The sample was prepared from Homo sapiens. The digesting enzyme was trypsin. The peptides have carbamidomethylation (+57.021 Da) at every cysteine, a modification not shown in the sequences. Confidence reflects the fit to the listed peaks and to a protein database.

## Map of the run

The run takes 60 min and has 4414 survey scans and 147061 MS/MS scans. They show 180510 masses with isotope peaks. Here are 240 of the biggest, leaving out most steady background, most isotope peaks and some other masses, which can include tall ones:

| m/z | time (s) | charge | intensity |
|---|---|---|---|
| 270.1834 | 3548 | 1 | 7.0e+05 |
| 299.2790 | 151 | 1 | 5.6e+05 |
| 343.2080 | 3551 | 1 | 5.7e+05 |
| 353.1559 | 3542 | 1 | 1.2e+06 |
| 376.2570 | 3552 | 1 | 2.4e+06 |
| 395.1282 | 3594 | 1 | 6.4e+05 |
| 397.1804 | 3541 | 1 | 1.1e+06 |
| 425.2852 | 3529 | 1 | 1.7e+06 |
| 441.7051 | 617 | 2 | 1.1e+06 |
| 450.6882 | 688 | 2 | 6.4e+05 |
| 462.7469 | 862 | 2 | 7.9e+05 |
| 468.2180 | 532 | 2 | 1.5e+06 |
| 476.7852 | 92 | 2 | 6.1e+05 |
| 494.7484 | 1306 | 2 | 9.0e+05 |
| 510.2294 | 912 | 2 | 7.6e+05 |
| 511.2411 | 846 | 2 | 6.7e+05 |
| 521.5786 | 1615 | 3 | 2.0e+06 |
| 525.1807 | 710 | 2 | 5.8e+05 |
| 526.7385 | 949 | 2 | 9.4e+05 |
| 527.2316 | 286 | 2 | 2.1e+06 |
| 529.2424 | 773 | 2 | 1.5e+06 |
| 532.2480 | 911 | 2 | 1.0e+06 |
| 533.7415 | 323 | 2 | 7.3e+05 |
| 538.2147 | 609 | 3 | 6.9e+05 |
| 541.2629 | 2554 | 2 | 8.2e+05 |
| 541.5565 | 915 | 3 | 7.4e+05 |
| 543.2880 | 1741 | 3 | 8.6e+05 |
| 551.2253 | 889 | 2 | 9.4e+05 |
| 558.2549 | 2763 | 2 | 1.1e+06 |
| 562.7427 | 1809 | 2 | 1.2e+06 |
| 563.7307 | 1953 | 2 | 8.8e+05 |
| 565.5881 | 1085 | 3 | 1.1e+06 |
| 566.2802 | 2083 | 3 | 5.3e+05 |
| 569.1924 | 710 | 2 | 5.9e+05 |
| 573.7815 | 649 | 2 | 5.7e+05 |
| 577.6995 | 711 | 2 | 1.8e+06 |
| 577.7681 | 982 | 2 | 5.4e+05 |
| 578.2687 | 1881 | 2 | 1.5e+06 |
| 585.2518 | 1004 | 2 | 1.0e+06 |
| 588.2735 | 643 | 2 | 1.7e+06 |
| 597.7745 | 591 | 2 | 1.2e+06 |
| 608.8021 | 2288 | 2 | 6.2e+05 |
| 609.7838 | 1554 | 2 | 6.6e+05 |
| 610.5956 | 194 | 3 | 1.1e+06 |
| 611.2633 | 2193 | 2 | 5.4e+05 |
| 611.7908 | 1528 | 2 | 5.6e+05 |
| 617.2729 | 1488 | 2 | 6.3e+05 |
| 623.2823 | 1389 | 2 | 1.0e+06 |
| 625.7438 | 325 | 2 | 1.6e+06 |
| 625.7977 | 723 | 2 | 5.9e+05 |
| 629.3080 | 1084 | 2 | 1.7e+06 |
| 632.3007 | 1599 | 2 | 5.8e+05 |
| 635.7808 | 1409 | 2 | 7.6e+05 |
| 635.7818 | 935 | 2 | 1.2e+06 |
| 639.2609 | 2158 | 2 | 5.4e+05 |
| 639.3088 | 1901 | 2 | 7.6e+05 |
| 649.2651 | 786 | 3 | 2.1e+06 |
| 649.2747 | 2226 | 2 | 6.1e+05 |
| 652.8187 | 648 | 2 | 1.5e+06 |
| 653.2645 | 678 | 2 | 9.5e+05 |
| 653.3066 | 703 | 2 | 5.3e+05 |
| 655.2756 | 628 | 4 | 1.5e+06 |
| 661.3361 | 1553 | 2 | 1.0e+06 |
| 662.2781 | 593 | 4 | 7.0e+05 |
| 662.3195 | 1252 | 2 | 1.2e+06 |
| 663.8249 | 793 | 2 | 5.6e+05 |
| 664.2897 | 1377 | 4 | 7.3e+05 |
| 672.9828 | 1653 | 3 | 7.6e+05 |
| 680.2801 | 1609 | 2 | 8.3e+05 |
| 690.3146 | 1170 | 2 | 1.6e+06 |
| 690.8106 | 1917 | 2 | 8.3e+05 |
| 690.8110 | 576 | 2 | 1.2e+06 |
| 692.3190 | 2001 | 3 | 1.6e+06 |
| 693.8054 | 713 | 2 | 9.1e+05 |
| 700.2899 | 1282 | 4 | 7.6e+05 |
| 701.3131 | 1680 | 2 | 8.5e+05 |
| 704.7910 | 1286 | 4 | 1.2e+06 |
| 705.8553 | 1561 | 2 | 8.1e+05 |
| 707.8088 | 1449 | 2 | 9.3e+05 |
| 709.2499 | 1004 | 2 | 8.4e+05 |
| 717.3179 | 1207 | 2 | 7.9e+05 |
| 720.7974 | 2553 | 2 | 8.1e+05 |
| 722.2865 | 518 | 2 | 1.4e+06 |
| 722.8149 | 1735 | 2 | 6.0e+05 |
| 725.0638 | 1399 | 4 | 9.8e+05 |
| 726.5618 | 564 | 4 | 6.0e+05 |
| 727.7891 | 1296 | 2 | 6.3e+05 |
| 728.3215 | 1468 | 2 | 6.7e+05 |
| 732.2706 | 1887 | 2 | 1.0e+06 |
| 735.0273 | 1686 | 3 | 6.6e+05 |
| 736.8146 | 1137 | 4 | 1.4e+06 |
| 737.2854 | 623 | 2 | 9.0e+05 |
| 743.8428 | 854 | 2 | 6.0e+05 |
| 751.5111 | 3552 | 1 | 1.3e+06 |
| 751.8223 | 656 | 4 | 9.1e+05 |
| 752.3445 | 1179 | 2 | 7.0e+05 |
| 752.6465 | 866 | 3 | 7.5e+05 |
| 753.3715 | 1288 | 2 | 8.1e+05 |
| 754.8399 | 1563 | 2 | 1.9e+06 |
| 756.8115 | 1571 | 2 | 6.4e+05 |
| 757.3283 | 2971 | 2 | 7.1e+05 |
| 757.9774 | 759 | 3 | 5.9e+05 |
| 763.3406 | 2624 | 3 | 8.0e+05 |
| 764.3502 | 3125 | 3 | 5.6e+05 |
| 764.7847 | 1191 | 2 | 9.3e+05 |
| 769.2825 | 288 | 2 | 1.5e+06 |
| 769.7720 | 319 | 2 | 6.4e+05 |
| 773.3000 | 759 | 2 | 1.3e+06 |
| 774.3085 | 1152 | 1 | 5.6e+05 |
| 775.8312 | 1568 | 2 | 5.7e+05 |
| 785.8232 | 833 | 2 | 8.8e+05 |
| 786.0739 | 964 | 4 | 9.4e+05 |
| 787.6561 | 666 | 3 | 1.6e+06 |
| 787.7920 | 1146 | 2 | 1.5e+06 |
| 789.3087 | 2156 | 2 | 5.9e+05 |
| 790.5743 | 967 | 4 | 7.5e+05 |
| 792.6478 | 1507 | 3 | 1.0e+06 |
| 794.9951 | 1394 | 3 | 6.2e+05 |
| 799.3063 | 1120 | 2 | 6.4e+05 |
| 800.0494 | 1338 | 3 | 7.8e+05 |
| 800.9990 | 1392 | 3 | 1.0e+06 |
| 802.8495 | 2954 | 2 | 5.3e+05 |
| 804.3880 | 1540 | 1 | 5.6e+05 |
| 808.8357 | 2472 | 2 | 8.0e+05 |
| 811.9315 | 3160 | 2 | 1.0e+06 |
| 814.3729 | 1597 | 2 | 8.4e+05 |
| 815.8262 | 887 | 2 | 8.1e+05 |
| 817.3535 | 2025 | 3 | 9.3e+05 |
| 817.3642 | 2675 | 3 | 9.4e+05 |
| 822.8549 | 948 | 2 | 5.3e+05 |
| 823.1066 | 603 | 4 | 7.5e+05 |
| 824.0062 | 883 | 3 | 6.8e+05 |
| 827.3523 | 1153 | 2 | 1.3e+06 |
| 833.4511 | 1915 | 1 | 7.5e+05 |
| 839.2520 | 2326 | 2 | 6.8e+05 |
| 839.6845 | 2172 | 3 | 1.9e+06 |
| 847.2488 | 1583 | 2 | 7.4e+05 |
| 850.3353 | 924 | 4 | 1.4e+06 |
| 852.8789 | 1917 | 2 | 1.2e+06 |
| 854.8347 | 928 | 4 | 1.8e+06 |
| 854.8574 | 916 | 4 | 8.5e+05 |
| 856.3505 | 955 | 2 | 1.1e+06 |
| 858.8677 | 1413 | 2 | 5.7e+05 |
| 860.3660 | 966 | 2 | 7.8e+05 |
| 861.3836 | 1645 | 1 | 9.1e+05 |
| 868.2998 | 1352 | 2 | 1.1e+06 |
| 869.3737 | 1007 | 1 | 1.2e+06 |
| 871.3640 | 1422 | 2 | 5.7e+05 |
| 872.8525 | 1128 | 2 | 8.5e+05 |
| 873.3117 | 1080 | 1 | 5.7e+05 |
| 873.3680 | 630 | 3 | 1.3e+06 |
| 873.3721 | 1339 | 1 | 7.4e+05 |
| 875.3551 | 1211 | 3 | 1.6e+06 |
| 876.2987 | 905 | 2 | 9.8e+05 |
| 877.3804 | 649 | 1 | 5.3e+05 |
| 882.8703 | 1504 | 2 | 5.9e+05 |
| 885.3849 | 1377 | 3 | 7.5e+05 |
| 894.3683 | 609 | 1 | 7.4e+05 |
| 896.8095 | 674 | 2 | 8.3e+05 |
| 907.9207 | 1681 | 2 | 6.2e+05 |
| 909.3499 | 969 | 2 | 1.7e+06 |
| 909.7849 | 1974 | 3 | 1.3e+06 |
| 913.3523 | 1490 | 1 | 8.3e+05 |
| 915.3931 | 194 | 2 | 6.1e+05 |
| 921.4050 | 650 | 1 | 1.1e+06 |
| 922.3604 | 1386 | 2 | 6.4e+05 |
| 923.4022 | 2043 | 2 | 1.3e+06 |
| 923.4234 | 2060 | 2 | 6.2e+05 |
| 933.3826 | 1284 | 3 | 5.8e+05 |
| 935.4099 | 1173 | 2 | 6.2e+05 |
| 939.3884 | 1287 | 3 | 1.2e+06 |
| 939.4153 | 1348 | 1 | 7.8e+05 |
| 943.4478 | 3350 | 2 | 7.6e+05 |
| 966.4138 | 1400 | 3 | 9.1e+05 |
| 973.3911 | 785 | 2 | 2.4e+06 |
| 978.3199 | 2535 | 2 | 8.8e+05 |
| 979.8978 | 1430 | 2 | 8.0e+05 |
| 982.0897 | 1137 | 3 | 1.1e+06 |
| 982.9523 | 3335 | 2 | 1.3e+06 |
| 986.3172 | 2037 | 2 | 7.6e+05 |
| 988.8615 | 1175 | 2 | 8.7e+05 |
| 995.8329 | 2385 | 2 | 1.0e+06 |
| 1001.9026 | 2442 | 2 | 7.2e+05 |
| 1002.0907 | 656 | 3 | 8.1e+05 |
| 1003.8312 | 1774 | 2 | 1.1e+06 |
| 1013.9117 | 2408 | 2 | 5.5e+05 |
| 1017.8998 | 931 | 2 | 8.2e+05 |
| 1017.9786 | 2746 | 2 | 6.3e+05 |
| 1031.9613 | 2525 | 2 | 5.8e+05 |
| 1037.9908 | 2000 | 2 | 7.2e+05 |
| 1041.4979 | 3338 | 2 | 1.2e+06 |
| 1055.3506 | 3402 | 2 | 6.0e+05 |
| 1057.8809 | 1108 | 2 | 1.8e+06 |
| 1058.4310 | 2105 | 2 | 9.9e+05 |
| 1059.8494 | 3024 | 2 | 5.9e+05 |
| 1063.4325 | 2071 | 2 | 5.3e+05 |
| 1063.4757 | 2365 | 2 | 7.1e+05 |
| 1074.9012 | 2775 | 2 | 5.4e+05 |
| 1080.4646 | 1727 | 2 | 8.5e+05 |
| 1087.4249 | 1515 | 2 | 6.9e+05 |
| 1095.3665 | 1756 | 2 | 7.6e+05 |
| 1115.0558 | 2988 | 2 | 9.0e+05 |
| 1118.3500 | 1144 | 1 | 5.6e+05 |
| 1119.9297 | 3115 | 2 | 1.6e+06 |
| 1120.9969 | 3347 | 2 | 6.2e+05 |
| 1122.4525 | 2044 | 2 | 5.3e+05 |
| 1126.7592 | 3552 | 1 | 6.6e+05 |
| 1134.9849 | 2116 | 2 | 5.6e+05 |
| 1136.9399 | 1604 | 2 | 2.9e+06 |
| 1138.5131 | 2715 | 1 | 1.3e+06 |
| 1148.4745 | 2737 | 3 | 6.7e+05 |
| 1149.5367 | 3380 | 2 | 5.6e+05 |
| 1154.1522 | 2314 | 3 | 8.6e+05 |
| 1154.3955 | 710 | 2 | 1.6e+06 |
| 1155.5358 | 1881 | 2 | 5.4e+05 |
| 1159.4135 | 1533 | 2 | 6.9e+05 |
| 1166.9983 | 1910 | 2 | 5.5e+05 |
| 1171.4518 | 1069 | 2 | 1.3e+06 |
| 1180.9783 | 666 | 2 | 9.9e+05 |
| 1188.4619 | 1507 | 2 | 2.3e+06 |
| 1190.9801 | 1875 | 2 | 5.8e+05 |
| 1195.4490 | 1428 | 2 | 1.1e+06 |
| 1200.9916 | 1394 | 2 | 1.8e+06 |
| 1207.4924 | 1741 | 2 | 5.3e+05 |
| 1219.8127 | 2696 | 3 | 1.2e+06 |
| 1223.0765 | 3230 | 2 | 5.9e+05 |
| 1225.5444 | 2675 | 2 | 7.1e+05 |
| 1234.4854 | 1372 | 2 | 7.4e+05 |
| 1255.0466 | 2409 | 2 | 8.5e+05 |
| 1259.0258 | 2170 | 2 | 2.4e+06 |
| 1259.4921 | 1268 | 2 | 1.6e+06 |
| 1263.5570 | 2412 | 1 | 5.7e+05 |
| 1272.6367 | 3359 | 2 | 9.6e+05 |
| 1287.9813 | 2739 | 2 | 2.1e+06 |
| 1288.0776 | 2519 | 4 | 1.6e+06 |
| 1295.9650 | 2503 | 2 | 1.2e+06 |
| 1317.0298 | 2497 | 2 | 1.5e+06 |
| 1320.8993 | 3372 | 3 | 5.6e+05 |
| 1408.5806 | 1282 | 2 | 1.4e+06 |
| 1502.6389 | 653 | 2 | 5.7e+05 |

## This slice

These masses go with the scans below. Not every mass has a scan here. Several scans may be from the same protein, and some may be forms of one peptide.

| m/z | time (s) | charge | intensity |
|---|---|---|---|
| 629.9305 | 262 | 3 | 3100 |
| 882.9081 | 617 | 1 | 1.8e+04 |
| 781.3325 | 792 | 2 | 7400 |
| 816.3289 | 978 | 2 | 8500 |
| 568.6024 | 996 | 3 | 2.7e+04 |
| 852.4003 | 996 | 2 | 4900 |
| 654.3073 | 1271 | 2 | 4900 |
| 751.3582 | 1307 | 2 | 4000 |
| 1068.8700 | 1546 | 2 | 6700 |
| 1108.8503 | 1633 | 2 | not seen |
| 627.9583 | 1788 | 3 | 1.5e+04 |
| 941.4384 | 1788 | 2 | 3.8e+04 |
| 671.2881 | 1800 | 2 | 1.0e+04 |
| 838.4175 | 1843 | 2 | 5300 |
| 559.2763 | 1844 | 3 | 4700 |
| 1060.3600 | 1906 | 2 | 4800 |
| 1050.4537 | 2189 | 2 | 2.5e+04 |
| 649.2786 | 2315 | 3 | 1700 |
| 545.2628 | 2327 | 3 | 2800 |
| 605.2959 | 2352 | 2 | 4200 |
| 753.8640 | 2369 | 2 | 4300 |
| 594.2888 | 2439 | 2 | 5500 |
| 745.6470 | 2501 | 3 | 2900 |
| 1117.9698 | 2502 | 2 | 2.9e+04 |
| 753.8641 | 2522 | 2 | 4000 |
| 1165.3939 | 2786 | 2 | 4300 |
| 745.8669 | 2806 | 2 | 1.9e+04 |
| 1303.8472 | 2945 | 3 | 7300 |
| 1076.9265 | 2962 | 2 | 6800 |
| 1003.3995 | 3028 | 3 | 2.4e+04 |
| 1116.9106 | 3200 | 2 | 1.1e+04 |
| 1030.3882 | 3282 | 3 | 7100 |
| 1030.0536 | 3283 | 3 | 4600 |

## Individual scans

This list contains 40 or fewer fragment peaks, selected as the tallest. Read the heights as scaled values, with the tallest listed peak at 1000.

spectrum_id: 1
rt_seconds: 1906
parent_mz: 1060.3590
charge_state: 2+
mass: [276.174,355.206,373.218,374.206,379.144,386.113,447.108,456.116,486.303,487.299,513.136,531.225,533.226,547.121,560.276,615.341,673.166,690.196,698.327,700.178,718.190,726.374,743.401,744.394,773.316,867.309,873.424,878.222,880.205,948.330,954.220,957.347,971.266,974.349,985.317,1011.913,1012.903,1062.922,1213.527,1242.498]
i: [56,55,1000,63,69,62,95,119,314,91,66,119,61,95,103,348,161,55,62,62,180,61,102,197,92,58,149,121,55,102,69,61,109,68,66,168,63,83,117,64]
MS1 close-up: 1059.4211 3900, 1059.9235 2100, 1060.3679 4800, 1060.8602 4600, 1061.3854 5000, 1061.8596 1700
Matches:
1) [-17.0265]-QDCCGNCS[+79.9663]DSEEELPTR (prob. 55%)
2) [-17.0265]-QDCCGNCSDS[+79.9663]EEELPTR (prob. 40%)
Too few site-determining ions to place the modification firmly.
Source protein: G protein-coupled receptor kinase 6 (GRK6, P43250)
Peak assignments for the leading candidate:
355.206 y3-H2O
373.218 y3
486.303 y4
547.121 b4
615.341 y5
690.196 a6
700.178 b6-H2O
718.190 b6
726.374 y6-H2O
744.394 y6
867.309 y14++
873.424 y7
878.222 b7
1242.498 y10

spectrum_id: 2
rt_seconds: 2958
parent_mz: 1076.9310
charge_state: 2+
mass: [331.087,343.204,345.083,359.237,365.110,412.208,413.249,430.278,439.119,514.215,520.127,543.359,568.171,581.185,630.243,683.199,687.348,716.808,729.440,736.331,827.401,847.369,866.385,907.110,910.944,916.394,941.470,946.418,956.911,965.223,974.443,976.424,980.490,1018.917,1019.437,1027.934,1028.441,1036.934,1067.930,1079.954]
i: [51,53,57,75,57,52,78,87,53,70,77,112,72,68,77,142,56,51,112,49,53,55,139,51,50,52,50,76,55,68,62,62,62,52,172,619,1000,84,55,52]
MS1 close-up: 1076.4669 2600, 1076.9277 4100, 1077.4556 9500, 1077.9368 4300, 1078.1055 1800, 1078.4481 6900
Matches:
1) YCDEDS[+79.9663]DSDKEWIAALR (prob. 55%)
2) YCDEDSDS[+79.9663]DKEWIAALR (prob. 45%)
Too few site-determining ions to place the modification firmly.
Source protein: E3 ubiquitin-protein ligase Praja-1 (PJA1, Q8NG27)
Peak assignments for the leading candidate:
359.237 y3
413.249 y4-NH3
430.278 y4
543.359 y5
568.171 b4
683.199 b5
729.440 y6
866.385 y15-H3PO4++
946.418 y16-H3PO4++
965.223 b7
1027.934 parent-H3PO4++
1028.441 parent-H3PO4++ 13C
1067.930 parent-H2O++

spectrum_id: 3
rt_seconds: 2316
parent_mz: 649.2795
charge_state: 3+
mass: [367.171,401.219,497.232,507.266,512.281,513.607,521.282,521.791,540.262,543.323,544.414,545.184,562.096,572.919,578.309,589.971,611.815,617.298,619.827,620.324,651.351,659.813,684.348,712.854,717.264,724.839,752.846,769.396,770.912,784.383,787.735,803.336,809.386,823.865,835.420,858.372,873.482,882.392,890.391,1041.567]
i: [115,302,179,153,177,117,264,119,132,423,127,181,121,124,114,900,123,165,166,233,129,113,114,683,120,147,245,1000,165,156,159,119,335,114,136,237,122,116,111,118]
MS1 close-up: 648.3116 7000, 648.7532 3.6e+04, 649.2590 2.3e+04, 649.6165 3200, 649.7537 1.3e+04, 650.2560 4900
Matches:
1) VMLGET[+79.9663]NPADS[+79.9663]KPGTIR (prob. 90%)
Source protein: Putative nucleoside diphosphate kinase (NME2P1, O60361) (or a close relative)
Peak assignments:
401.219 b4
512.281 y10-H3PO4++
543.323 y5
659.813 y12-H3PO4++
752.846 y14-H3PO4++
809.386 y15-H3PO4++
858.372 y15++

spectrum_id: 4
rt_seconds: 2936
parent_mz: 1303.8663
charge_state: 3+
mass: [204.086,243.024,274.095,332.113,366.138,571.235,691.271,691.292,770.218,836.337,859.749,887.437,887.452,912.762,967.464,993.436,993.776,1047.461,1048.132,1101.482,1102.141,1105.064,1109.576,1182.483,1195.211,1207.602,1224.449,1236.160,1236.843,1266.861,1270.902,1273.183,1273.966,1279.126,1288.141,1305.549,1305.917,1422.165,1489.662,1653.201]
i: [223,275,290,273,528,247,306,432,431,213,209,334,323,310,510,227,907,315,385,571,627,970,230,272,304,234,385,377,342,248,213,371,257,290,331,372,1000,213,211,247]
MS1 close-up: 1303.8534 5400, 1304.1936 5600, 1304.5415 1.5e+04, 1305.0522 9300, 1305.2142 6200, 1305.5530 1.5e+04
Matches: not identified

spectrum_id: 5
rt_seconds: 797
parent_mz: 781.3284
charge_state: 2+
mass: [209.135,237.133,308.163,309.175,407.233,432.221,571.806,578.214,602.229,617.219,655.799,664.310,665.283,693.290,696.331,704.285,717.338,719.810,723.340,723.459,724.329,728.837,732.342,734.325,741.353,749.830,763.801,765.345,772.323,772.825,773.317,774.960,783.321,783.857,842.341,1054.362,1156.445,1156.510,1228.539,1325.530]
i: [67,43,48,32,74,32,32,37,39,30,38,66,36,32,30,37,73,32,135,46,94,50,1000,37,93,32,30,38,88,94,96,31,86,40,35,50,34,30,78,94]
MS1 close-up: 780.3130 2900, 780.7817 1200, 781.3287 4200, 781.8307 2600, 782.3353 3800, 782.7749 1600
Matches:
1) HVAVTNMNEHS[+79.9663]SR (prob. 45%)
2) HVAVTNMNEHSS[+79.9663]R (prob. 45%)
Too few site-determining ions to place the modification firmly.
Source protein: Kinesin-1 heavy chain (KIF5B, P33176) (or a close relative)
Peak assignments for the leading candidate:
209.135 a2
237.133 b2
407.233 b4
578.214 y9++
704.285 y12-NH3++
732.342 parent-H3PO4++
772.323 parent-H2O++
772.825 parent-NH3++
842.341 y7-H3PO4
1054.362 y8
1156.510 y10-H3PO4
1325.530 y11

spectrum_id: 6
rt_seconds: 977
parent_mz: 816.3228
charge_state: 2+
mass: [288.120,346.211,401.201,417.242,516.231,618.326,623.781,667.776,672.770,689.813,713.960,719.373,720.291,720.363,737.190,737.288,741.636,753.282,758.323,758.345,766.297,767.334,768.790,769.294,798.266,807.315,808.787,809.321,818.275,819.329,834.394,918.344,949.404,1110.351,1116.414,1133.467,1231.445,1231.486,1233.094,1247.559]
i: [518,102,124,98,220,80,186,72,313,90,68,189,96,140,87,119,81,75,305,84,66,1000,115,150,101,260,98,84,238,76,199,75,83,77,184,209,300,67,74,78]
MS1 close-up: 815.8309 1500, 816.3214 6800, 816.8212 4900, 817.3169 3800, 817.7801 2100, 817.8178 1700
Matches:
1) SAEIDS[+79.9663]DDTGGSAAQK (prob. 99%)
Source protein: Kinesin-1 heavy chain (KIF5B, P33176)
Peak assignments:
288.120 b3
346.211 y3
401.201 b4
417.242 y4
516.231 b5
618.326 y7
623.781 y13-H3PO4++
672.770 y13++
719.373 y8
737.288 y14++
767.334 parent-H3PO4++
798.266 b7
807.315 parent-H2O++
834.394 y9
949.404 y10
1110.351 b11-H2O
1116.414 y11
1133.467 y12-H3PO4
1231.445 y12

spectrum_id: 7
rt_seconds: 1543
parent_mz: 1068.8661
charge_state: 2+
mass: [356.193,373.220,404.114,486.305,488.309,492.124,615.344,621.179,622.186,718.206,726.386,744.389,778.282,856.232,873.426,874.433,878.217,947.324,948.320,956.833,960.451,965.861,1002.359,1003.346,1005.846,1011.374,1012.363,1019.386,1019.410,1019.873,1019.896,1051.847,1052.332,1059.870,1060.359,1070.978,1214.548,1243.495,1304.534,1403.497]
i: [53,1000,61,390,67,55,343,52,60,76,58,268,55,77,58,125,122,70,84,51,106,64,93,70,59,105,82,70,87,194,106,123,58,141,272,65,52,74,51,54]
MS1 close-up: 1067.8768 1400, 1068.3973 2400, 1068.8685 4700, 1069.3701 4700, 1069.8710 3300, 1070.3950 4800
Matches:
1) QDCCGNCS[+79.9663]DSEEELPTR (prob. 80%)
2) QDCCGNCSDS[+79.9663]EEELPTR (prob. 15%)
Too few site-determining ions to place the modification firmly.
Source protein: G protein-coupled receptor kinase 6 (GRK6, P43250)
Peak assignments for the leading candidate:
356.193 y3-NH3
373.220 y3
486.305 y4
615.344 y5
621.179 b5
718.206 b6-NH3
726.386 y6-H2O
744.389 y6
778.282 y13-H2O++
873.426 y7
878.217 b7-NH3
947.324 y15++
960.451 y8
1019.873 parent-H3PO4++
1059.870 parent-H2O++
1060.359 parent-NH3++
1304.534 y11-H3PO4

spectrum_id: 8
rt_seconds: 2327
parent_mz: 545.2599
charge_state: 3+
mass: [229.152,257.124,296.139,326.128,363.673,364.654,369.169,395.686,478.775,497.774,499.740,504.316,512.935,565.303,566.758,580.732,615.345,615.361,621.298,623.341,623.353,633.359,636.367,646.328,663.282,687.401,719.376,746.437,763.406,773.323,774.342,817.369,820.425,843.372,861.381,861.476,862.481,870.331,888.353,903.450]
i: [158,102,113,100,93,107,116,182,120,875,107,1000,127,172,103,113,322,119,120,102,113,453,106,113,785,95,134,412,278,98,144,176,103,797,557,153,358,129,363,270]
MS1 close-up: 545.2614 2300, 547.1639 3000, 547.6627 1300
Matches:
1) KKYS[+79.9663]DADIEPFLK (prob. 70%)
2) KKY[+79.9663]SDADIEPFLK (prob. 15%)
Too few site-determining ions to place the modification firmly.
Source protein: Cytoskeleton-associated protein 5 (CKAP5, Q14008)
Peak assignments for the leading candidate:
395.686 b7-H3PO4++
504.316 y4
615.345 y5-H2O
633.359 y5
746.437 y6
773.323 b6
861.476 y7
870.331 b7-H2O
888.353 b7
903.450 b8-H3PO4

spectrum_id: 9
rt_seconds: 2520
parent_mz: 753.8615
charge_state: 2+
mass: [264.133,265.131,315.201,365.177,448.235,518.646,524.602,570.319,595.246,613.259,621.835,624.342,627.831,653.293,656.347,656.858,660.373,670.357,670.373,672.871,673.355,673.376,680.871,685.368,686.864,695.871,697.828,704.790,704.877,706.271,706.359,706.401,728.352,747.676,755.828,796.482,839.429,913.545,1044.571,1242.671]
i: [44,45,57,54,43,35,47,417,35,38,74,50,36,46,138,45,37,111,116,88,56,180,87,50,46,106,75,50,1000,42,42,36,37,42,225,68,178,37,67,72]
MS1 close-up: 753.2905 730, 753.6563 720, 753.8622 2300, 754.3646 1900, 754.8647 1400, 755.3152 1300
Matches:
1) S[+79.9663]PPTTM[+15.9949]LLPASPAK (prob. 99%)
Source protein: HMG domain-containing protein 4 (HMGXB4, Q9UGU5)
Peak assignments:
264.133 b3-H3PO4
315.201 y3
365.177 b4-H3PO4
570.319 y6
613.259 b6-H3PO4
621.835 y12++
670.373 y13++
673.355 internal PTTM[+15.9949]LL
704.877 parent-H3PO4++
796.482 y8
839.429 b8-H3PO4
1044.571 y10
1242.671 y12

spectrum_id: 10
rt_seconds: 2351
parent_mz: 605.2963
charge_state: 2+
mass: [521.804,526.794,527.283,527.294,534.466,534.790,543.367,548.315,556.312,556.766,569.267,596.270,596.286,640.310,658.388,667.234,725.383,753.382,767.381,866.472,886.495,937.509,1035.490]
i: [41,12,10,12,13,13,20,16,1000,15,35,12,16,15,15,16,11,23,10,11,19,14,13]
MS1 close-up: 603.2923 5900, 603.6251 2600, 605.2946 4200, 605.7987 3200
Matches:
1) S[+79.9663]RDIDALLAR (prob. 99%)
Source protein: Guanine nucleotide-binding protein subunit alpha-12 (GNA12, Q03113)
Peak assignments:
521.804 y9++
543.367 y5
556.312 parent-H3PO4++
569.267 b5-H3PO4
640.310 b6-H3PO4
658.388 y6
667.234 b5
753.382 b7-H3PO4
866.472 b8-H3PO4
886.495 y8
937.509 b9-H3PO4
1035.490 b9

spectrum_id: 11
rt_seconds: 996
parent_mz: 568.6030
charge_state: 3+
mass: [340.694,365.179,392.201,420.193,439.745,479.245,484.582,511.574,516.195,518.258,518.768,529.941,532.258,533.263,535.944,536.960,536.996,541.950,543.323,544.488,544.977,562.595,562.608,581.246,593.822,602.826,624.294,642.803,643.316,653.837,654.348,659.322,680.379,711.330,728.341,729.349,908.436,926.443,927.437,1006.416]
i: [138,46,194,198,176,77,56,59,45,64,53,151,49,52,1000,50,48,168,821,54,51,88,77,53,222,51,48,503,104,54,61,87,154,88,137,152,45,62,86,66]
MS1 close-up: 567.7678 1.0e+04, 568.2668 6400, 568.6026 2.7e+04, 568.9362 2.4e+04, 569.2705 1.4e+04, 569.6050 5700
Matches:
1) PGQHPAAS[+79.9663]PTHPSAIR (prob. 90%)
Source protein: Kinesin-1 heavy chain (KIF5B, P33176)
Peak assignments:
340.694 y6++
392.201 a4
420.193 b4
439.745 y8++
532.258 b11-H3PO4++
535.944 parent-H3PO4+++
543.323 y5
562.595 parent-H2O+++
581.246 b11++
593.822 y12-H3PO4++
624.294 b13-H3PO4++
642.803 y12++
659.322 b7
680.379 y6
711.330 y13++
728.341 b8-H3PO4
926.443 b10-H3PO4
1006.416 b10-H2O

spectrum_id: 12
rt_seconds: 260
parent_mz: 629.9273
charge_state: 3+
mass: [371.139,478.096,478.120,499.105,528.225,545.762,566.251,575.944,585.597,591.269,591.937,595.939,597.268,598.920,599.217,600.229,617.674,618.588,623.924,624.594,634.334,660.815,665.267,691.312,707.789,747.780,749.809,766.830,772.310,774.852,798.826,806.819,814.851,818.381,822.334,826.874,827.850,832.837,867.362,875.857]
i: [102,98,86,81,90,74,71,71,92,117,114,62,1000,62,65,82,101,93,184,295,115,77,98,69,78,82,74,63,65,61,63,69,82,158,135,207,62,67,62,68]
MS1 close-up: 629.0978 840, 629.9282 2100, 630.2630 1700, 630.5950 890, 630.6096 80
Matches:
1) HSMDQTGSKS[+79.9663]DKETEK (prob. 70%)
2) HSMDQTGS[+79.9663]KSDKETEK (prob. 20%)
3) HSMDQTGSKSDKET[+79.9663]EK (prob. 5%)
Too few site-determining ions to place the modification firmly.
Source protein: Cytoskeleton-associated protein 5 (CKAP5, Q14008)
Peak assignments for the leading candidate:
545.762 y10-H3PO4++
566.251 y9++
597.268 parent-H3PO4+++
599.217 b5
623.924 parent-H2O+++
634.334 y5
747.780 b13-NH3++
766.830 y13++
806.819 b14++
818.381 y7-H3PO4
826.874 y15-H3PO4++
867.362 y15-NH3++
875.857 y15++

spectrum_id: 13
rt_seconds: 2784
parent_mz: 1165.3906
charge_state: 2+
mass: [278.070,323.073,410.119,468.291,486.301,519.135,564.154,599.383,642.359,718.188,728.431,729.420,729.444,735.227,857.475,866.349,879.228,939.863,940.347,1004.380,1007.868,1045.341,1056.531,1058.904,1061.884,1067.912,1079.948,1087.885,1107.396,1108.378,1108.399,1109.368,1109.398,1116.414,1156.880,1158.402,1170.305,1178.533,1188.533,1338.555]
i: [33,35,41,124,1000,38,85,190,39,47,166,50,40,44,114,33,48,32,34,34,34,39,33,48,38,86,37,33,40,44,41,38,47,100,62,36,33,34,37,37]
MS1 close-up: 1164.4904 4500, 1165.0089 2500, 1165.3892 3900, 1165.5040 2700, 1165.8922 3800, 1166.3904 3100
Matches:
1) QDCCGNCS[+79.9663]DS[+79.9663]EEELPTRL (prob. 90%)
Source protein: G protein-coupled receptor kinase 6 (GRK6, P43250)
Peak assignments:
468.291 y4-H2O
486.301 y4
564.154 b4
599.383 y5
718.188 b6-NH3
728.431 y6
735.227 b6
857.475 y7
1116.414 parent-H3PO4++
1156.880 parent-NH3++

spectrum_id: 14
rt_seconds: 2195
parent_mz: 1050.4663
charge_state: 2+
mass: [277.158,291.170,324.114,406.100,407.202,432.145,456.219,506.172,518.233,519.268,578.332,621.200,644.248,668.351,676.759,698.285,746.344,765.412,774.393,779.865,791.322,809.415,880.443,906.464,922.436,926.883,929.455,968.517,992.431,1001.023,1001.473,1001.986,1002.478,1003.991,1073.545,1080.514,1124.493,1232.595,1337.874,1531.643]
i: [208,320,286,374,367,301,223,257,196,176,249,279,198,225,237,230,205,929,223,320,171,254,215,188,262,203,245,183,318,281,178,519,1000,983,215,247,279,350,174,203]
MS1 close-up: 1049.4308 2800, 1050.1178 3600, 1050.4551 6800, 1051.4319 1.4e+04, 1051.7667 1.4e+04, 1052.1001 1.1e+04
Matches:
1) T[+79.9663]HSVNGITEEADPTIYSGK via the M+1 peak (prob. 45%)
2) T[+79.9663]HSVN[+0.9840]GITEEADPTIYSGK (prob. 35%)
3) THS[+79.9663]VNGITEEADPTIYSGK via the M+1 peak (prob. 5%)
Source protein: Cold shock domain-containing protein E1 (CSDE1, O75534)
Peak assignments for the leading candidate:
291.170 y3
407.202 b4-H3PO4
668.351 y6
765.412 y7
880.443 y8
1080.514 y10

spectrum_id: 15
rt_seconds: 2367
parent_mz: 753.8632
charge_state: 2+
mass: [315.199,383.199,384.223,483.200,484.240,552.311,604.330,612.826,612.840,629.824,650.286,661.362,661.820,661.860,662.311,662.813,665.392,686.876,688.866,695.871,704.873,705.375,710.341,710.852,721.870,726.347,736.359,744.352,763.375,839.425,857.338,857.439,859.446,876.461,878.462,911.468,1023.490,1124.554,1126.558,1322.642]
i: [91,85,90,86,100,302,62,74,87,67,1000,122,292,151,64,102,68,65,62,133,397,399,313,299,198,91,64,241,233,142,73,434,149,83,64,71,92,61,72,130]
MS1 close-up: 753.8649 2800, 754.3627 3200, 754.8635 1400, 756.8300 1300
Matches:
1) SPPTTM[+15.9949]LLPAS[+79.9663]PAK (prob. 99%)
Source protein: HMG domain-containing protein 4 (HMGXB4, Q9UGU5)
Peak assignments:
315.199 y3
383.199 b4
384.223 y4-H3PO4
484.240 b5
552.311 y6-H3PO4
612.840 y12-H3PO4++
629.824 y12-CH4SO++
650.286 y6
661.362 y13-H3PO4++
661.820 y12++
661.860 y13-H3PO4++ 13C
665.392 y7-H3PO4
704.873 parent-H3PO4++
705.375 parent-H3PO4++ 13C
710.341 y13++
721.870 parent-CH4SO++
726.347 b7-H2O
744.352 b7
763.375 y7
839.425 b8-H2O
857.439 b8
859.446 y8-NH3
876.461 y8
1023.490 y9
1124.554 y10
1322.642 y12

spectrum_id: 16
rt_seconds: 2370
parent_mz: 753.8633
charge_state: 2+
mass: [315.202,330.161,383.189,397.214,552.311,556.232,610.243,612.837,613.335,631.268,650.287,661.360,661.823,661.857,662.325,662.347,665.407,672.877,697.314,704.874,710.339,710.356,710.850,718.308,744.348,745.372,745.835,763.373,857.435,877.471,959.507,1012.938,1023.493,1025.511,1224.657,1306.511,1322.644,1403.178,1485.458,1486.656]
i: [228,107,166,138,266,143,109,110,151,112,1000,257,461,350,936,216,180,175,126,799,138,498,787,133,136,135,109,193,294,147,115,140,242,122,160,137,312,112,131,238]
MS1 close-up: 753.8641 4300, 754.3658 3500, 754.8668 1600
The same precursor as scan 15 and at about the same time. The peaks in common include scan 15's b8, y3, y6, y7, y9, y12, y12++ and y13++.
Matches:
1) SPPTTM[+15.9949]LLPAS[+79.9663]PAK (prob. 99%)
Source protein: HMG domain-containing protein 4 (HMGXB4, Q9UGU5)
Peak assignments:
315.202 y3
383.189 b4
552.311 y6-H3PO4
612.837 y12-H3PO4++
613.335 y12-H3PO4++ 13C
631.268 b6
650.287 y6
661.360 y13-H3PO4++
661.823 y12++
661.857 y13-H3PO4++ 13C
665.407 y7-H3PO4
704.874 parent-H3PO4++
710.356 y13++
744.348 b7
745.372 y7-H2O
763.373 y7
857.435 b8
1023.493 y9
1224.657 y12-H3PO4
1322.644 y12

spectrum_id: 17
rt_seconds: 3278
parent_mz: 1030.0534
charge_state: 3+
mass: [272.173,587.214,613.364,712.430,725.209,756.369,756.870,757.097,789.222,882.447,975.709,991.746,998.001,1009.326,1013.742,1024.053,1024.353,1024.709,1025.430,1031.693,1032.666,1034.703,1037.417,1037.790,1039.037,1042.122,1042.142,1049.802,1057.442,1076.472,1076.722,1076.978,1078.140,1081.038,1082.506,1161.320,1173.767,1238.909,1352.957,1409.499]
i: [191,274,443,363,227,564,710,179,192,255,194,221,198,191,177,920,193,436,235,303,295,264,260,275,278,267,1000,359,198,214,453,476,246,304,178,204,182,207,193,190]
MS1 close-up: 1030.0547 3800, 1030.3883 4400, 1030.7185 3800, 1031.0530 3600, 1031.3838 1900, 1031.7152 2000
Matches:
1) HS[+79.9663]TS[+79.9663]GTDEGEDGDEPDDGSNDVVDLLPR (prob. 20%)
2) HS[+79.9663]TSGT[+79.9663]DEGEDGDEPDDGSNDVVDLLPR (prob. 10%)
3) HS[+79.9663]T[+79.9663]SGTDEGEDGDEPDDGSNDVVDLLPR (prob. 10%)
4) HSTS[+79.9663]GT[+79.9663]DEGEDGDEPDDGSNDVVDLLPR (prob. 10%)
Too few site-determining ions to place the modification firmly.
Source protein: Cytoskeleton-associated protein 5 (CKAP5, Q14008), if the peptide is right
Peak assignments for the leading candidate:
272.173 y2
613.364 y5
712.430 y6
756.369 y14++
756.870 y14++ 13C
789.222 b14++
1024.053 parent-H2O+++
1057.442 y20++
1161.320 b10

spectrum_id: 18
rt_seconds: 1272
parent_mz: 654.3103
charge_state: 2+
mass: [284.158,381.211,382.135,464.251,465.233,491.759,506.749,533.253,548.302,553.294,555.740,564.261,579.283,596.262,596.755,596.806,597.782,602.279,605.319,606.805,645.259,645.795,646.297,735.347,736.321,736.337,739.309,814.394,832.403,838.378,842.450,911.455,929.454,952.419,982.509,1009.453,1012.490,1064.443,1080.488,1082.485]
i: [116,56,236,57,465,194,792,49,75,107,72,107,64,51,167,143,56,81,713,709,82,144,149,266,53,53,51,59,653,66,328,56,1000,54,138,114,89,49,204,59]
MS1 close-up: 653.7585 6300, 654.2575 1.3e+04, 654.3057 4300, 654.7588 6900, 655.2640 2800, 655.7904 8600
Matches:
1) NLAS[+79.9663]PNCVKPK (prob. 99%)
Source protein: E3 ubiquitin-protein ligase Praja-1 (PJA1, Q8NG27)
Peak assignments:
491.759 y9-H3PO4++
548.302 y10-H3PO4++
579.283 b6-H3PO4
605.319 parent-H3PO4++
645.795 parent-NH3++
646.297 parent-NH3++ 13C
739.309 b7-H3PO4
838.378 b8-H3PO4
842.450 y7
982.509 y9-H3PO4
1009.453 y8
1064.443 b9
1080.488 y9

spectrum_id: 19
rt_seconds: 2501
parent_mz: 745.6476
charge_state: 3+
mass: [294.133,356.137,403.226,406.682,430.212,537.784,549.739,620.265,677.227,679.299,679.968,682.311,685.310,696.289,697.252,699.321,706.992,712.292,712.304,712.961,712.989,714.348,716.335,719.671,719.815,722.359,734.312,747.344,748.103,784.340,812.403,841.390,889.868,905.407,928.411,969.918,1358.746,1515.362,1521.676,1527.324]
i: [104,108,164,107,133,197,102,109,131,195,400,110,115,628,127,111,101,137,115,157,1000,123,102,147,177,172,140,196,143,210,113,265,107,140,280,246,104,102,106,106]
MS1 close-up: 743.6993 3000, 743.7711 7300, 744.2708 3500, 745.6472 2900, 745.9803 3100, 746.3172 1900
Matches:
1) TPEELEDVS[+79.9663]DLEEEHEVR (prob. 90%)
Source protein: Catenin alpha-3 (CTNNA3, Q9UI47)
Peak assignments:
403.226 y3
699.321 b6
712.989 parent-H3PO4+++
719.815 y12-H3PO4++
784.340 y13-H3PO4++
889.868 y14++
905.407 y15-H3PO4++
969.918 y16-H3PO4++

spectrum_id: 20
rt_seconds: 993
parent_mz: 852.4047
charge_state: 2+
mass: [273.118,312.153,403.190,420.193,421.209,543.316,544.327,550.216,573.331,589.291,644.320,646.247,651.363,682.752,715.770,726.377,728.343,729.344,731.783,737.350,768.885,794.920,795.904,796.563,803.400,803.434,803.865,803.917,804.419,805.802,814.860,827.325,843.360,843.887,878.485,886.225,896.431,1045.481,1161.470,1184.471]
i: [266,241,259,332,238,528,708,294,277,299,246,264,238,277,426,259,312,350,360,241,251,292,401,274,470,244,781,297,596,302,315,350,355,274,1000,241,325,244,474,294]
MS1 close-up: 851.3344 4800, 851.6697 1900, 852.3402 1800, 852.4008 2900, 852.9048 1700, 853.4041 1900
Matches:
1) PGQHPAAS[+79.9663]PTHPSAIR (prob. 75%)
Source protein: Kinesin-1 heavy chain (KIF5B, P33176), if the peptide is right
Peak assignments:
420.193 b4
543.316 y5
726.377 y14-H3PO4++
728.343 b8-H3PO4
803.400 parent-H3PO4++
803.865 y15++
843.887 parent-NH3++
878.485 y8
1045.481 y9
1161.470 b11

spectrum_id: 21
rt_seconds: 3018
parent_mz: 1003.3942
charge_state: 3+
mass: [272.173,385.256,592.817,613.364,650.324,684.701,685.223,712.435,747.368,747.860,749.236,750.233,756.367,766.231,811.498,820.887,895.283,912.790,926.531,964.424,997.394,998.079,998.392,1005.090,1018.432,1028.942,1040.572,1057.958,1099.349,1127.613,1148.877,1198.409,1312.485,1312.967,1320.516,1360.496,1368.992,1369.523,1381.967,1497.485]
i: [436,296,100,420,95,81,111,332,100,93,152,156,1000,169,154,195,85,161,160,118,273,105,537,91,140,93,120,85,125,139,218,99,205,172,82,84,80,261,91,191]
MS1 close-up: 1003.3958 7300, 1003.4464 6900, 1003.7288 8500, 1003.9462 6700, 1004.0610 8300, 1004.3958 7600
Matches:
1) HS[+79.9663]TSGTDEGEDGDEPDDGSNDVVDLLPR (prob. 35%)
2) HSTS[+79.9663]GTDEGEDGDEPDDGSNDVVDLLPR (prob. 35%)
3) HST[+79.9663]SGTDEGEDGDEPDDGSNDVVDLLPR (prob. 15%)
4) HSTSGT[+79.9663]DEGEDGDEPDDGSNDVVDLLPR (prob. 10%)
Too few site-determining ions to place the modification firmly.
Source protein: Cytoskeleton-associated protein 5 (CKAP5, Q14008)
Peak assignments for the leading candidate:
272.173 y2
385.256 y3
592.817 y11++
613.364 y5
650.324 y12++
684.701 b13++
712.435 y6
747.368 y14-H2O++
747.860 y14-NH3++
749.236 b14++
756.367 y14++
766.231 b7
811.498 y7
820.887 y15++
895.283 b8
912.790 b17++
926.531 y8
964.424 y18++
997.394 parent-H2O+++
1028.942 y19++
1040.572 y9
1099.349 b21++
1127.613 y10
1148.877 b22++
1198.409 b23++
1312.485 b25++
1360.496 b26-NH3++
1368.992 b26++
1497.485 b14

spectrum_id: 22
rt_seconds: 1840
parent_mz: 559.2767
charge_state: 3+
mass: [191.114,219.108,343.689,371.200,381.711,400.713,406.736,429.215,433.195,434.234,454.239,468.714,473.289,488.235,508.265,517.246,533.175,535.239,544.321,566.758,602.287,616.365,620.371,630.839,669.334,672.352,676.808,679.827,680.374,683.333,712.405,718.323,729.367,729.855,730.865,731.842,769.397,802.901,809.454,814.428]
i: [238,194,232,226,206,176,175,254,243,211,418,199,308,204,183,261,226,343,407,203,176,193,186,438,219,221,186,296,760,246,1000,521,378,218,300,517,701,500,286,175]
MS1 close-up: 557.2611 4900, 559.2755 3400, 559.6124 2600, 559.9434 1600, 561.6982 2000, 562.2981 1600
Matches:
1) AFVDRT[+79.9663]PPPAAVAQR (prob. 99%)
Source protein: Tight junction-associated protein 1 (TJAP1, Q5JTD0)
Peak assignments:
191.114 a2
473.289 y4
544.321 y5
566.758 b10++
602.287 b11++
630.839 y12-H3PO4++
672.352 b6-H3PO4
679.827 y12++
680.374 y13-H3PO4++
712.405 y7
729.367 y13++
769.397 b7-H3PO4
802.901 y14++
809.454 y8

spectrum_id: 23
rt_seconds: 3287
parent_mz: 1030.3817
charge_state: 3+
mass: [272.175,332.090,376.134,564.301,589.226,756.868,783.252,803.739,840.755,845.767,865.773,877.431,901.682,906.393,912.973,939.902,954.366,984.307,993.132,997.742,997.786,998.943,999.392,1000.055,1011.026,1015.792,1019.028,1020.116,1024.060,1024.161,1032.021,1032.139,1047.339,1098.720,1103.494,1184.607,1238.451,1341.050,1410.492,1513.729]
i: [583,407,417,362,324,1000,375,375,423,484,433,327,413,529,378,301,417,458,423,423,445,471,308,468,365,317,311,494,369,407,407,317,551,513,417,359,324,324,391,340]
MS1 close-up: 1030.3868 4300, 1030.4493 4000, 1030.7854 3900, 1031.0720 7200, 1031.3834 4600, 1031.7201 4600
Matches: no peptide assigned

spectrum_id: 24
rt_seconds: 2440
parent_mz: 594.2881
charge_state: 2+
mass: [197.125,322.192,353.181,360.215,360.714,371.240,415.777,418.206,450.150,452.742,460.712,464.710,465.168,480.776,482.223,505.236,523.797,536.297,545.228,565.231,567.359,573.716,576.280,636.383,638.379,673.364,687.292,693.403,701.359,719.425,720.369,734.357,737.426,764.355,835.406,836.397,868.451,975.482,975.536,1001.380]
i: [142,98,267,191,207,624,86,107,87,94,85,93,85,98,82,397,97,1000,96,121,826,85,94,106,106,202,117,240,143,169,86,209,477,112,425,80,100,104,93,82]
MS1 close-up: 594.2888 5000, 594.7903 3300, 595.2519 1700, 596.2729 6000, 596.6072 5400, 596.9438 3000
Matches:
1) [-17.0265]-QIQTS[+79.9663]PVPVR (prob. 90%)
Source protein: Serine/threonine-protein kinase LATS2 (LATS2, Q9NRM7)
Peak assignments:
197.125 a2
353.181 b3
371.240 y3
418.206 y7++
567.359 y5
636.383 y6-H3PO4
734.357 y6
737.426 y7-H3PO4
835.406 y7

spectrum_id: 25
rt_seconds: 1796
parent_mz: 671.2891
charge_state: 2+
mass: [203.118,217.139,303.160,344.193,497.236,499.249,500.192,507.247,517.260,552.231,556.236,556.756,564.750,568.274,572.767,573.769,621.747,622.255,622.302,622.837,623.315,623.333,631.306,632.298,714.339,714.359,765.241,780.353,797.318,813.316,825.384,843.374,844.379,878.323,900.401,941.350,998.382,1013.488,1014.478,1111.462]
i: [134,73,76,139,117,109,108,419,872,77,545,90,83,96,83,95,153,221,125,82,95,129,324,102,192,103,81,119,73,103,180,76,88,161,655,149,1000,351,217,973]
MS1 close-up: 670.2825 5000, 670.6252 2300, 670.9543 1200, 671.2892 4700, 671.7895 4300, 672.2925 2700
Matches:
1) VMLGET[+79.9663]NPADSK (prob. 98%)
Source protein: Putative nucleoside diphosphate kinase (NME2P1, O60361) (or a close relative)
Peak assignments:
203.118 a2
344.193 b3
499.249 y5-H2O
507.247 y10-H3PO4++
517.260 y5
556.236 y10++
572.767 y11-H3PO4++
621.747 y11++
622.302 parent-H3PO4++
631.306 y6
714.339 y7-H3PO4
843.374 y8-H3PO4
900.401 y9-H3PO4
941.350 y8
998.382 y9
1013.488 y10-H3PO4
1111.462 y10

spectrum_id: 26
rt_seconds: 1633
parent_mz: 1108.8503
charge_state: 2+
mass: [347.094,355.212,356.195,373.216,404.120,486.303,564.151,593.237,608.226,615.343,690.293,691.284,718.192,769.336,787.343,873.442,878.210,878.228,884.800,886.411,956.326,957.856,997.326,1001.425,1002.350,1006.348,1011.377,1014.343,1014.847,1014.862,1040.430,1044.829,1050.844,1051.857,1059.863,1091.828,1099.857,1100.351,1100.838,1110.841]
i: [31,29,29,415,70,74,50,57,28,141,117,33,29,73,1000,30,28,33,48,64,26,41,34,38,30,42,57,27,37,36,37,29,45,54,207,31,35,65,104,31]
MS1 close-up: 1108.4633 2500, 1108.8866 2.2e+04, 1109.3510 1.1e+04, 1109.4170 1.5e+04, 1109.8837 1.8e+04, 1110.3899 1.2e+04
Compared with scan 13, this peptide measures about 113.08 Da lighter. The peaks in common include that scan's b4. Shifted by that mass: that scan's y4 to 373.216 (y3 here), y5 to 486.303 (y4 here), y6 to 615.343 (y5 here).
Matches:
1) QDCCGNCS[+79.9663]DS[+79.9663]EEELPTR (prob. 99%)
Source protein: G protein-coupled receptor kinase 6 (GRK6, P43250)
Peak assignments:
355.212 y3-H2O
356.195 y3-NH3
373.216 y3
404.120 b3
486.303 y4
564.151 b4
615.343 y5
718.192 b6-NH3
873.442 y7
878.228 b7-NH3
1040.430 y8
1044.829 y16++
1059.863 parent-H3PO4++
1099.857 parent-H2O++
1100.351 parent-NH3++

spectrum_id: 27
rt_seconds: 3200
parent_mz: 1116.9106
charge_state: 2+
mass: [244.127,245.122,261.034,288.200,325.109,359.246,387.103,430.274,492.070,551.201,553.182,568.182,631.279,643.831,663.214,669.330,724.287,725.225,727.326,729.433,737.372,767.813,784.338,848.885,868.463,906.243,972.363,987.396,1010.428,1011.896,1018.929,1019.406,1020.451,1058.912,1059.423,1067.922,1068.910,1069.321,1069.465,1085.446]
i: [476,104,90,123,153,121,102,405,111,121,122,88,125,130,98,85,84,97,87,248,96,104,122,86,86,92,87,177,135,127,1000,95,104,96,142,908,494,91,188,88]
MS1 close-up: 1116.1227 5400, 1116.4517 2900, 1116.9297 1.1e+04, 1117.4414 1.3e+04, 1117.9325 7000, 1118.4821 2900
Matches:
1) YCDEDS[+79.9663]DS[+79.9663]DKEWIAALR (prob. 90%)
Source protein: E3 ubiquitin-protein ligase Praja-1 (PJA1, Q8NG27)
Peak assignments:
288.200 y2
359.246 y3
430.274 y4
729.433 y6
784.338 y13-H3PO4++
1067.922 parent-H3PO4++

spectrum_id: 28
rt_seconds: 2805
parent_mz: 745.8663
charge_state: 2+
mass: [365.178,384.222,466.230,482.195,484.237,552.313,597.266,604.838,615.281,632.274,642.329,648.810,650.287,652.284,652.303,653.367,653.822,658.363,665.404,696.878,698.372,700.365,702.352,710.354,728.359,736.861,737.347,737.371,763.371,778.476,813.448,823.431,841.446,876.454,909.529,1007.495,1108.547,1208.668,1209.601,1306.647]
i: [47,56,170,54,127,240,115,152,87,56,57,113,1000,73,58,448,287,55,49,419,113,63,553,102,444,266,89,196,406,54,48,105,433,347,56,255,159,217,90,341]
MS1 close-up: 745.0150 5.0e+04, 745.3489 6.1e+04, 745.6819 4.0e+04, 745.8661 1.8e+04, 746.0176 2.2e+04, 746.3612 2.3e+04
Against scan 15, the neutral mass is about 15.99 Da lighter. Shared peaks include scan 15's b5, y6, y7 and y8. Moved by the same mass: scan 15's b7 to 728.359, b8 to 841.446, y9 to 1007.495, y10 to 1108.547, y12 to 1306.647.
Matches:
1) SPPTTMLLPAS[+79.9663]PAK (prob. 99%)
Source protein: HMG domain-containing protein 4 (HMGXB4, Q9UGU5)
Peak assignments:
365.178 b4-H2O
384.222 y4-H3PO4
466.230 b5-H2O
482.195 y4
484.237 b5
552.313 y6-H3PO4
597.266 b6-H2O
604.838 y12-H3PO4++
615.281 b6
632.274 y6-H2O
650.287 y6
653.367 y13-H3PO4++
653.822 y12++
665.404 y7-H3PO4
696.878 parent-H3PO4++
700.365 a7
702.352 y13++
710.354 b7-H2O
728.359 b7
736.861 parent-H2O++
737.347 parent-NH3++
763.371 y7
778.476 y8-H3PO4
813.448 a8
823.431 b8-H2O
841.446 b8
876.454 y8
909.529 y9-H3PO4
1007.495 y9
1108.547 y10
1208.668 y12-H3PO4
1209.601 y11
1306.647 y12

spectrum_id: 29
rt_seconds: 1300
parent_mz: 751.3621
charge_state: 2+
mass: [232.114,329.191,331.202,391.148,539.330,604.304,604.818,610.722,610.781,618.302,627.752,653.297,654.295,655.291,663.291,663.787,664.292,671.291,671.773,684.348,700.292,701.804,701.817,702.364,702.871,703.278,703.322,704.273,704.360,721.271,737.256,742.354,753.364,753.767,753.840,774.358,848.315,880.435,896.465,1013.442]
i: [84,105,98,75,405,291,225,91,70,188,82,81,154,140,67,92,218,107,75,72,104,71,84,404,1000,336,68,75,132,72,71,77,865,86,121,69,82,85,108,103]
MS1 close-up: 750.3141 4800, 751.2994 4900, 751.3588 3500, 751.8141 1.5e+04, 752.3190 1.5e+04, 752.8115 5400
Matches:
1) VPS[+79.9663]KNQNDPLPGR (prob. 90%)
Source protein: Cold shock domain-containing protein E1 (CSDE1, O75534)
Peak assignments:
329.191 y3
539.330 y5
604.304 y11-H3PO4++
653.297 y11++
655.291 b12-H2O++
664.292 b12++
701.817 y12++
702.364 parent-H3PO4++
742.354 parent-H2O++
896.465 y8

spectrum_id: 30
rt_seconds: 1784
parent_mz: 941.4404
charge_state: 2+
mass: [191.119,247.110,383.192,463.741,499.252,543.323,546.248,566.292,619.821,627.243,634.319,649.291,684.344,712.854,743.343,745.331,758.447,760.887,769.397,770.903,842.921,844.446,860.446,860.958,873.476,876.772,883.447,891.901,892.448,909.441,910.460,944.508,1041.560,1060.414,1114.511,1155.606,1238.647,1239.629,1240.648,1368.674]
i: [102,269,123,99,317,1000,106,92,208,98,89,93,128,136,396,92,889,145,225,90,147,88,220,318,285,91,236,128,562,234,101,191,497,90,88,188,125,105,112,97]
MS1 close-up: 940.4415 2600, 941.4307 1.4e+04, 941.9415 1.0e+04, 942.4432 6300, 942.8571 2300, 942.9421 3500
Matches:
1) VM[+15.9949]LGET[+79.9663]NPADSKPGTIR (prob. 99%)
Source protein: Putative nucleoside diphosphate kinase (NME2P1, O60361) (or a close relative)
Peak assignments:
247.110 b2
499.252 internal PADSK
543.323 y5
546.248 b5
619.821 y12-H3PO4++
684.344 y13-H3PO4++
712.854 y14-H3PO4++
743.343 b7-H3PO4
758.447 y7
769.397 y15-H3PO4++
842.921 y16-H3PO4++
873.476 y8
891.901 y16++
892.448 parent-H3PO4++
909.441 parent-CH4SO++
944.508 y9
1041.560 y10
1155.606 y11
1238.647 y12-H3PO4

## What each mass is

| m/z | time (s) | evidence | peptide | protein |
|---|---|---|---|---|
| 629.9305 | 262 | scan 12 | HSMDQTGSKS[+79.9663]DKETEK (site uncertain) | CKAP5 |
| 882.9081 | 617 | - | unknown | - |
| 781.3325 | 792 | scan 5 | HVAVTNMNEHS[+79.9663]SR (site uncertain) | KIF5B (or a close relative) |
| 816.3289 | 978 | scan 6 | SAEIDS[+79.9663]DDTGGSAAQK | KIF5B |
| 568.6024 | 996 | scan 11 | PGQHPAAS[+79.9663]PTHPSAIR | KIF5B |
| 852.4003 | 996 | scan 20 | PGQHPAAS[+79.9663]PTHPSAIR (uncertain) | KIF5B, if the peptide is right |
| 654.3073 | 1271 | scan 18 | NLAS[+79.9663]PNCVKPK | PJA1 |
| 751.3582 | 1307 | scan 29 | VPS[+79.9663]KNQNDPLPGR | CSDE1 |
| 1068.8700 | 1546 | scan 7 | QDCCGNCS[+79.9663]DSEEELPTR (site uncertain) | GRK6 |
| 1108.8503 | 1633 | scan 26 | QDCCGNCS[+79.9663]DS[+79.9663]EEELPTR | GRK6 |
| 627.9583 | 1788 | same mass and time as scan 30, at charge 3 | VM[+15.9949]LGET[+79.9663]NPADSKPGTIR | NME2P1 (or a close relative) |
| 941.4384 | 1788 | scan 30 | VM[+15.9949]LGET[+79.9663]NPADSKPGTIR | NME2P1 (or a close relative) |
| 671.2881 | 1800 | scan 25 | VMLGET[+79.9663]NPADSK | NME2P1 (or a close relative) |
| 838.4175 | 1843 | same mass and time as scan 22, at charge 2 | AFVDRT[+79.9663]PPPAAVAQR | TJAP1 |
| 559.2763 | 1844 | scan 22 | AFVDRT[+79.9663]PPPAAVAQR | TJAP1 |
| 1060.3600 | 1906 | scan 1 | [-17.0265]-QDCCGNCS[+79.9663]DSEEELPTR (site uncertain) | GRK6 |
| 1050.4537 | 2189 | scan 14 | T[+79.9663]HSVNGITEEADPTIYSGK via the M+1 peak (modification uncertain) | CSDE1 |
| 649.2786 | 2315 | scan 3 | VMLGET[+79.9663]NPADS[+79.9663]KPGTIR | NME2P1 (or a close relative) |
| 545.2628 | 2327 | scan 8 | KKYS[+79.9663]DADIEPFLK (site uncertain) | CKAP5 |
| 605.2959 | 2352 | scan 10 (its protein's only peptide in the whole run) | S[+79.9663]RDIDALLAR | GNA12 (rests on one peptide) |
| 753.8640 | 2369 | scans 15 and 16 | SPPTTM[+15.9949]LLPAS[+79.9663]PAK | HMGXB4 |
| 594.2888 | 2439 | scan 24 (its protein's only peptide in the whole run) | [-17.0265]-QIQTS[+79.9663]PVPVR | LATS2 (rests on one peptide) |
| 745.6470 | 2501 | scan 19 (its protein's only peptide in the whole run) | TPEELEDVS[+79.9663]DLEEEHEVR | CTNNA3 (rests on one peptide) |
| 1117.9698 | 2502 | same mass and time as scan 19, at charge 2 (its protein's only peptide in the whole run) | TPEELEDVS[+79.9663]DLEEEHEVR | CTNNA3 (rests on one peptide) |
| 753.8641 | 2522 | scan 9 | S[+79.9663]PPTTM[+15.9949]LLPASPAK | HMGXB4 |
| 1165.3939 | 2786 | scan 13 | QDCCGNCS[+79.9663]DS[+79.9663]EEELPTRL | GRK6 |
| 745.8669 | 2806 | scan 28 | SPPTTMLLPAS[+79.9663]PAK | HMGXB4 |
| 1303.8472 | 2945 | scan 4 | unknown | - |
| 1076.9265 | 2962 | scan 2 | YCDEDS[+79.9663]DSDKEWIAALR (site uncertain) | PJA1 |
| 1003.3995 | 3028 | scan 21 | HS[+79.9663]TSGTDEGEDGDEPDDGSNDVVDLLPR (site uncertain) | CKAP5 |
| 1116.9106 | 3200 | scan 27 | YCDEDS[+79.9663]DS[+79.9663]DKEWIAALR | PJA1 |
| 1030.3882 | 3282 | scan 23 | unknown | - |
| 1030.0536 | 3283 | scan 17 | HS[+79.9663]TS[+79.9663]GTDEGEDGDEPDDGSNDVVDLLPR (only a guess) | CKAP5, if the peptide is right |

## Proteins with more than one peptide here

- Scans 1, 7, 13 and 26: 2 peptides of G protein-coupled receptor kinase 6 (GRK6, P43250). These scans cover residues 559-576 of its 576 residues.
- Scans 2, 18 and 27: 2 peptides of E3 ubiquitin-protein ligase Praja-1 (PJA1, Q8NG27). These scans cover residues 262-272 and 360-376 of its 643 residues.
- Scans 3, 25 and 30: 2 peptides of Putative nucleoside diphosphate kinase (NME2P1, O60361). These scans cover residues 74-90 of its 137 residues. Each could also come from a close relative.
- Scans 5, 6 and 11: 3 peptides of Kinesin-1 heavy chain (KIF5B, P33176). These scans cover residues 191-203, 814-829 and 926-941 of its 963 residues. 1 of the peptides could also come from a close relative. Scan 20 may belong here too.
- Scans 8, 12 and 21: 3 peptides of Cytoskeleton-associated protein 5 (CKAP5, Q14008). These scans cover residues 827-854, 1800-1815 and 1858-1870 of its 2032 residues. Scan 17 may belong here too.
- Scans 14 and 29: 2 peptides of Cold shock domain-containing protein E1 (CSDE1, O75534). These scans cover residues 274-286 and 582-600 of its 798 residues.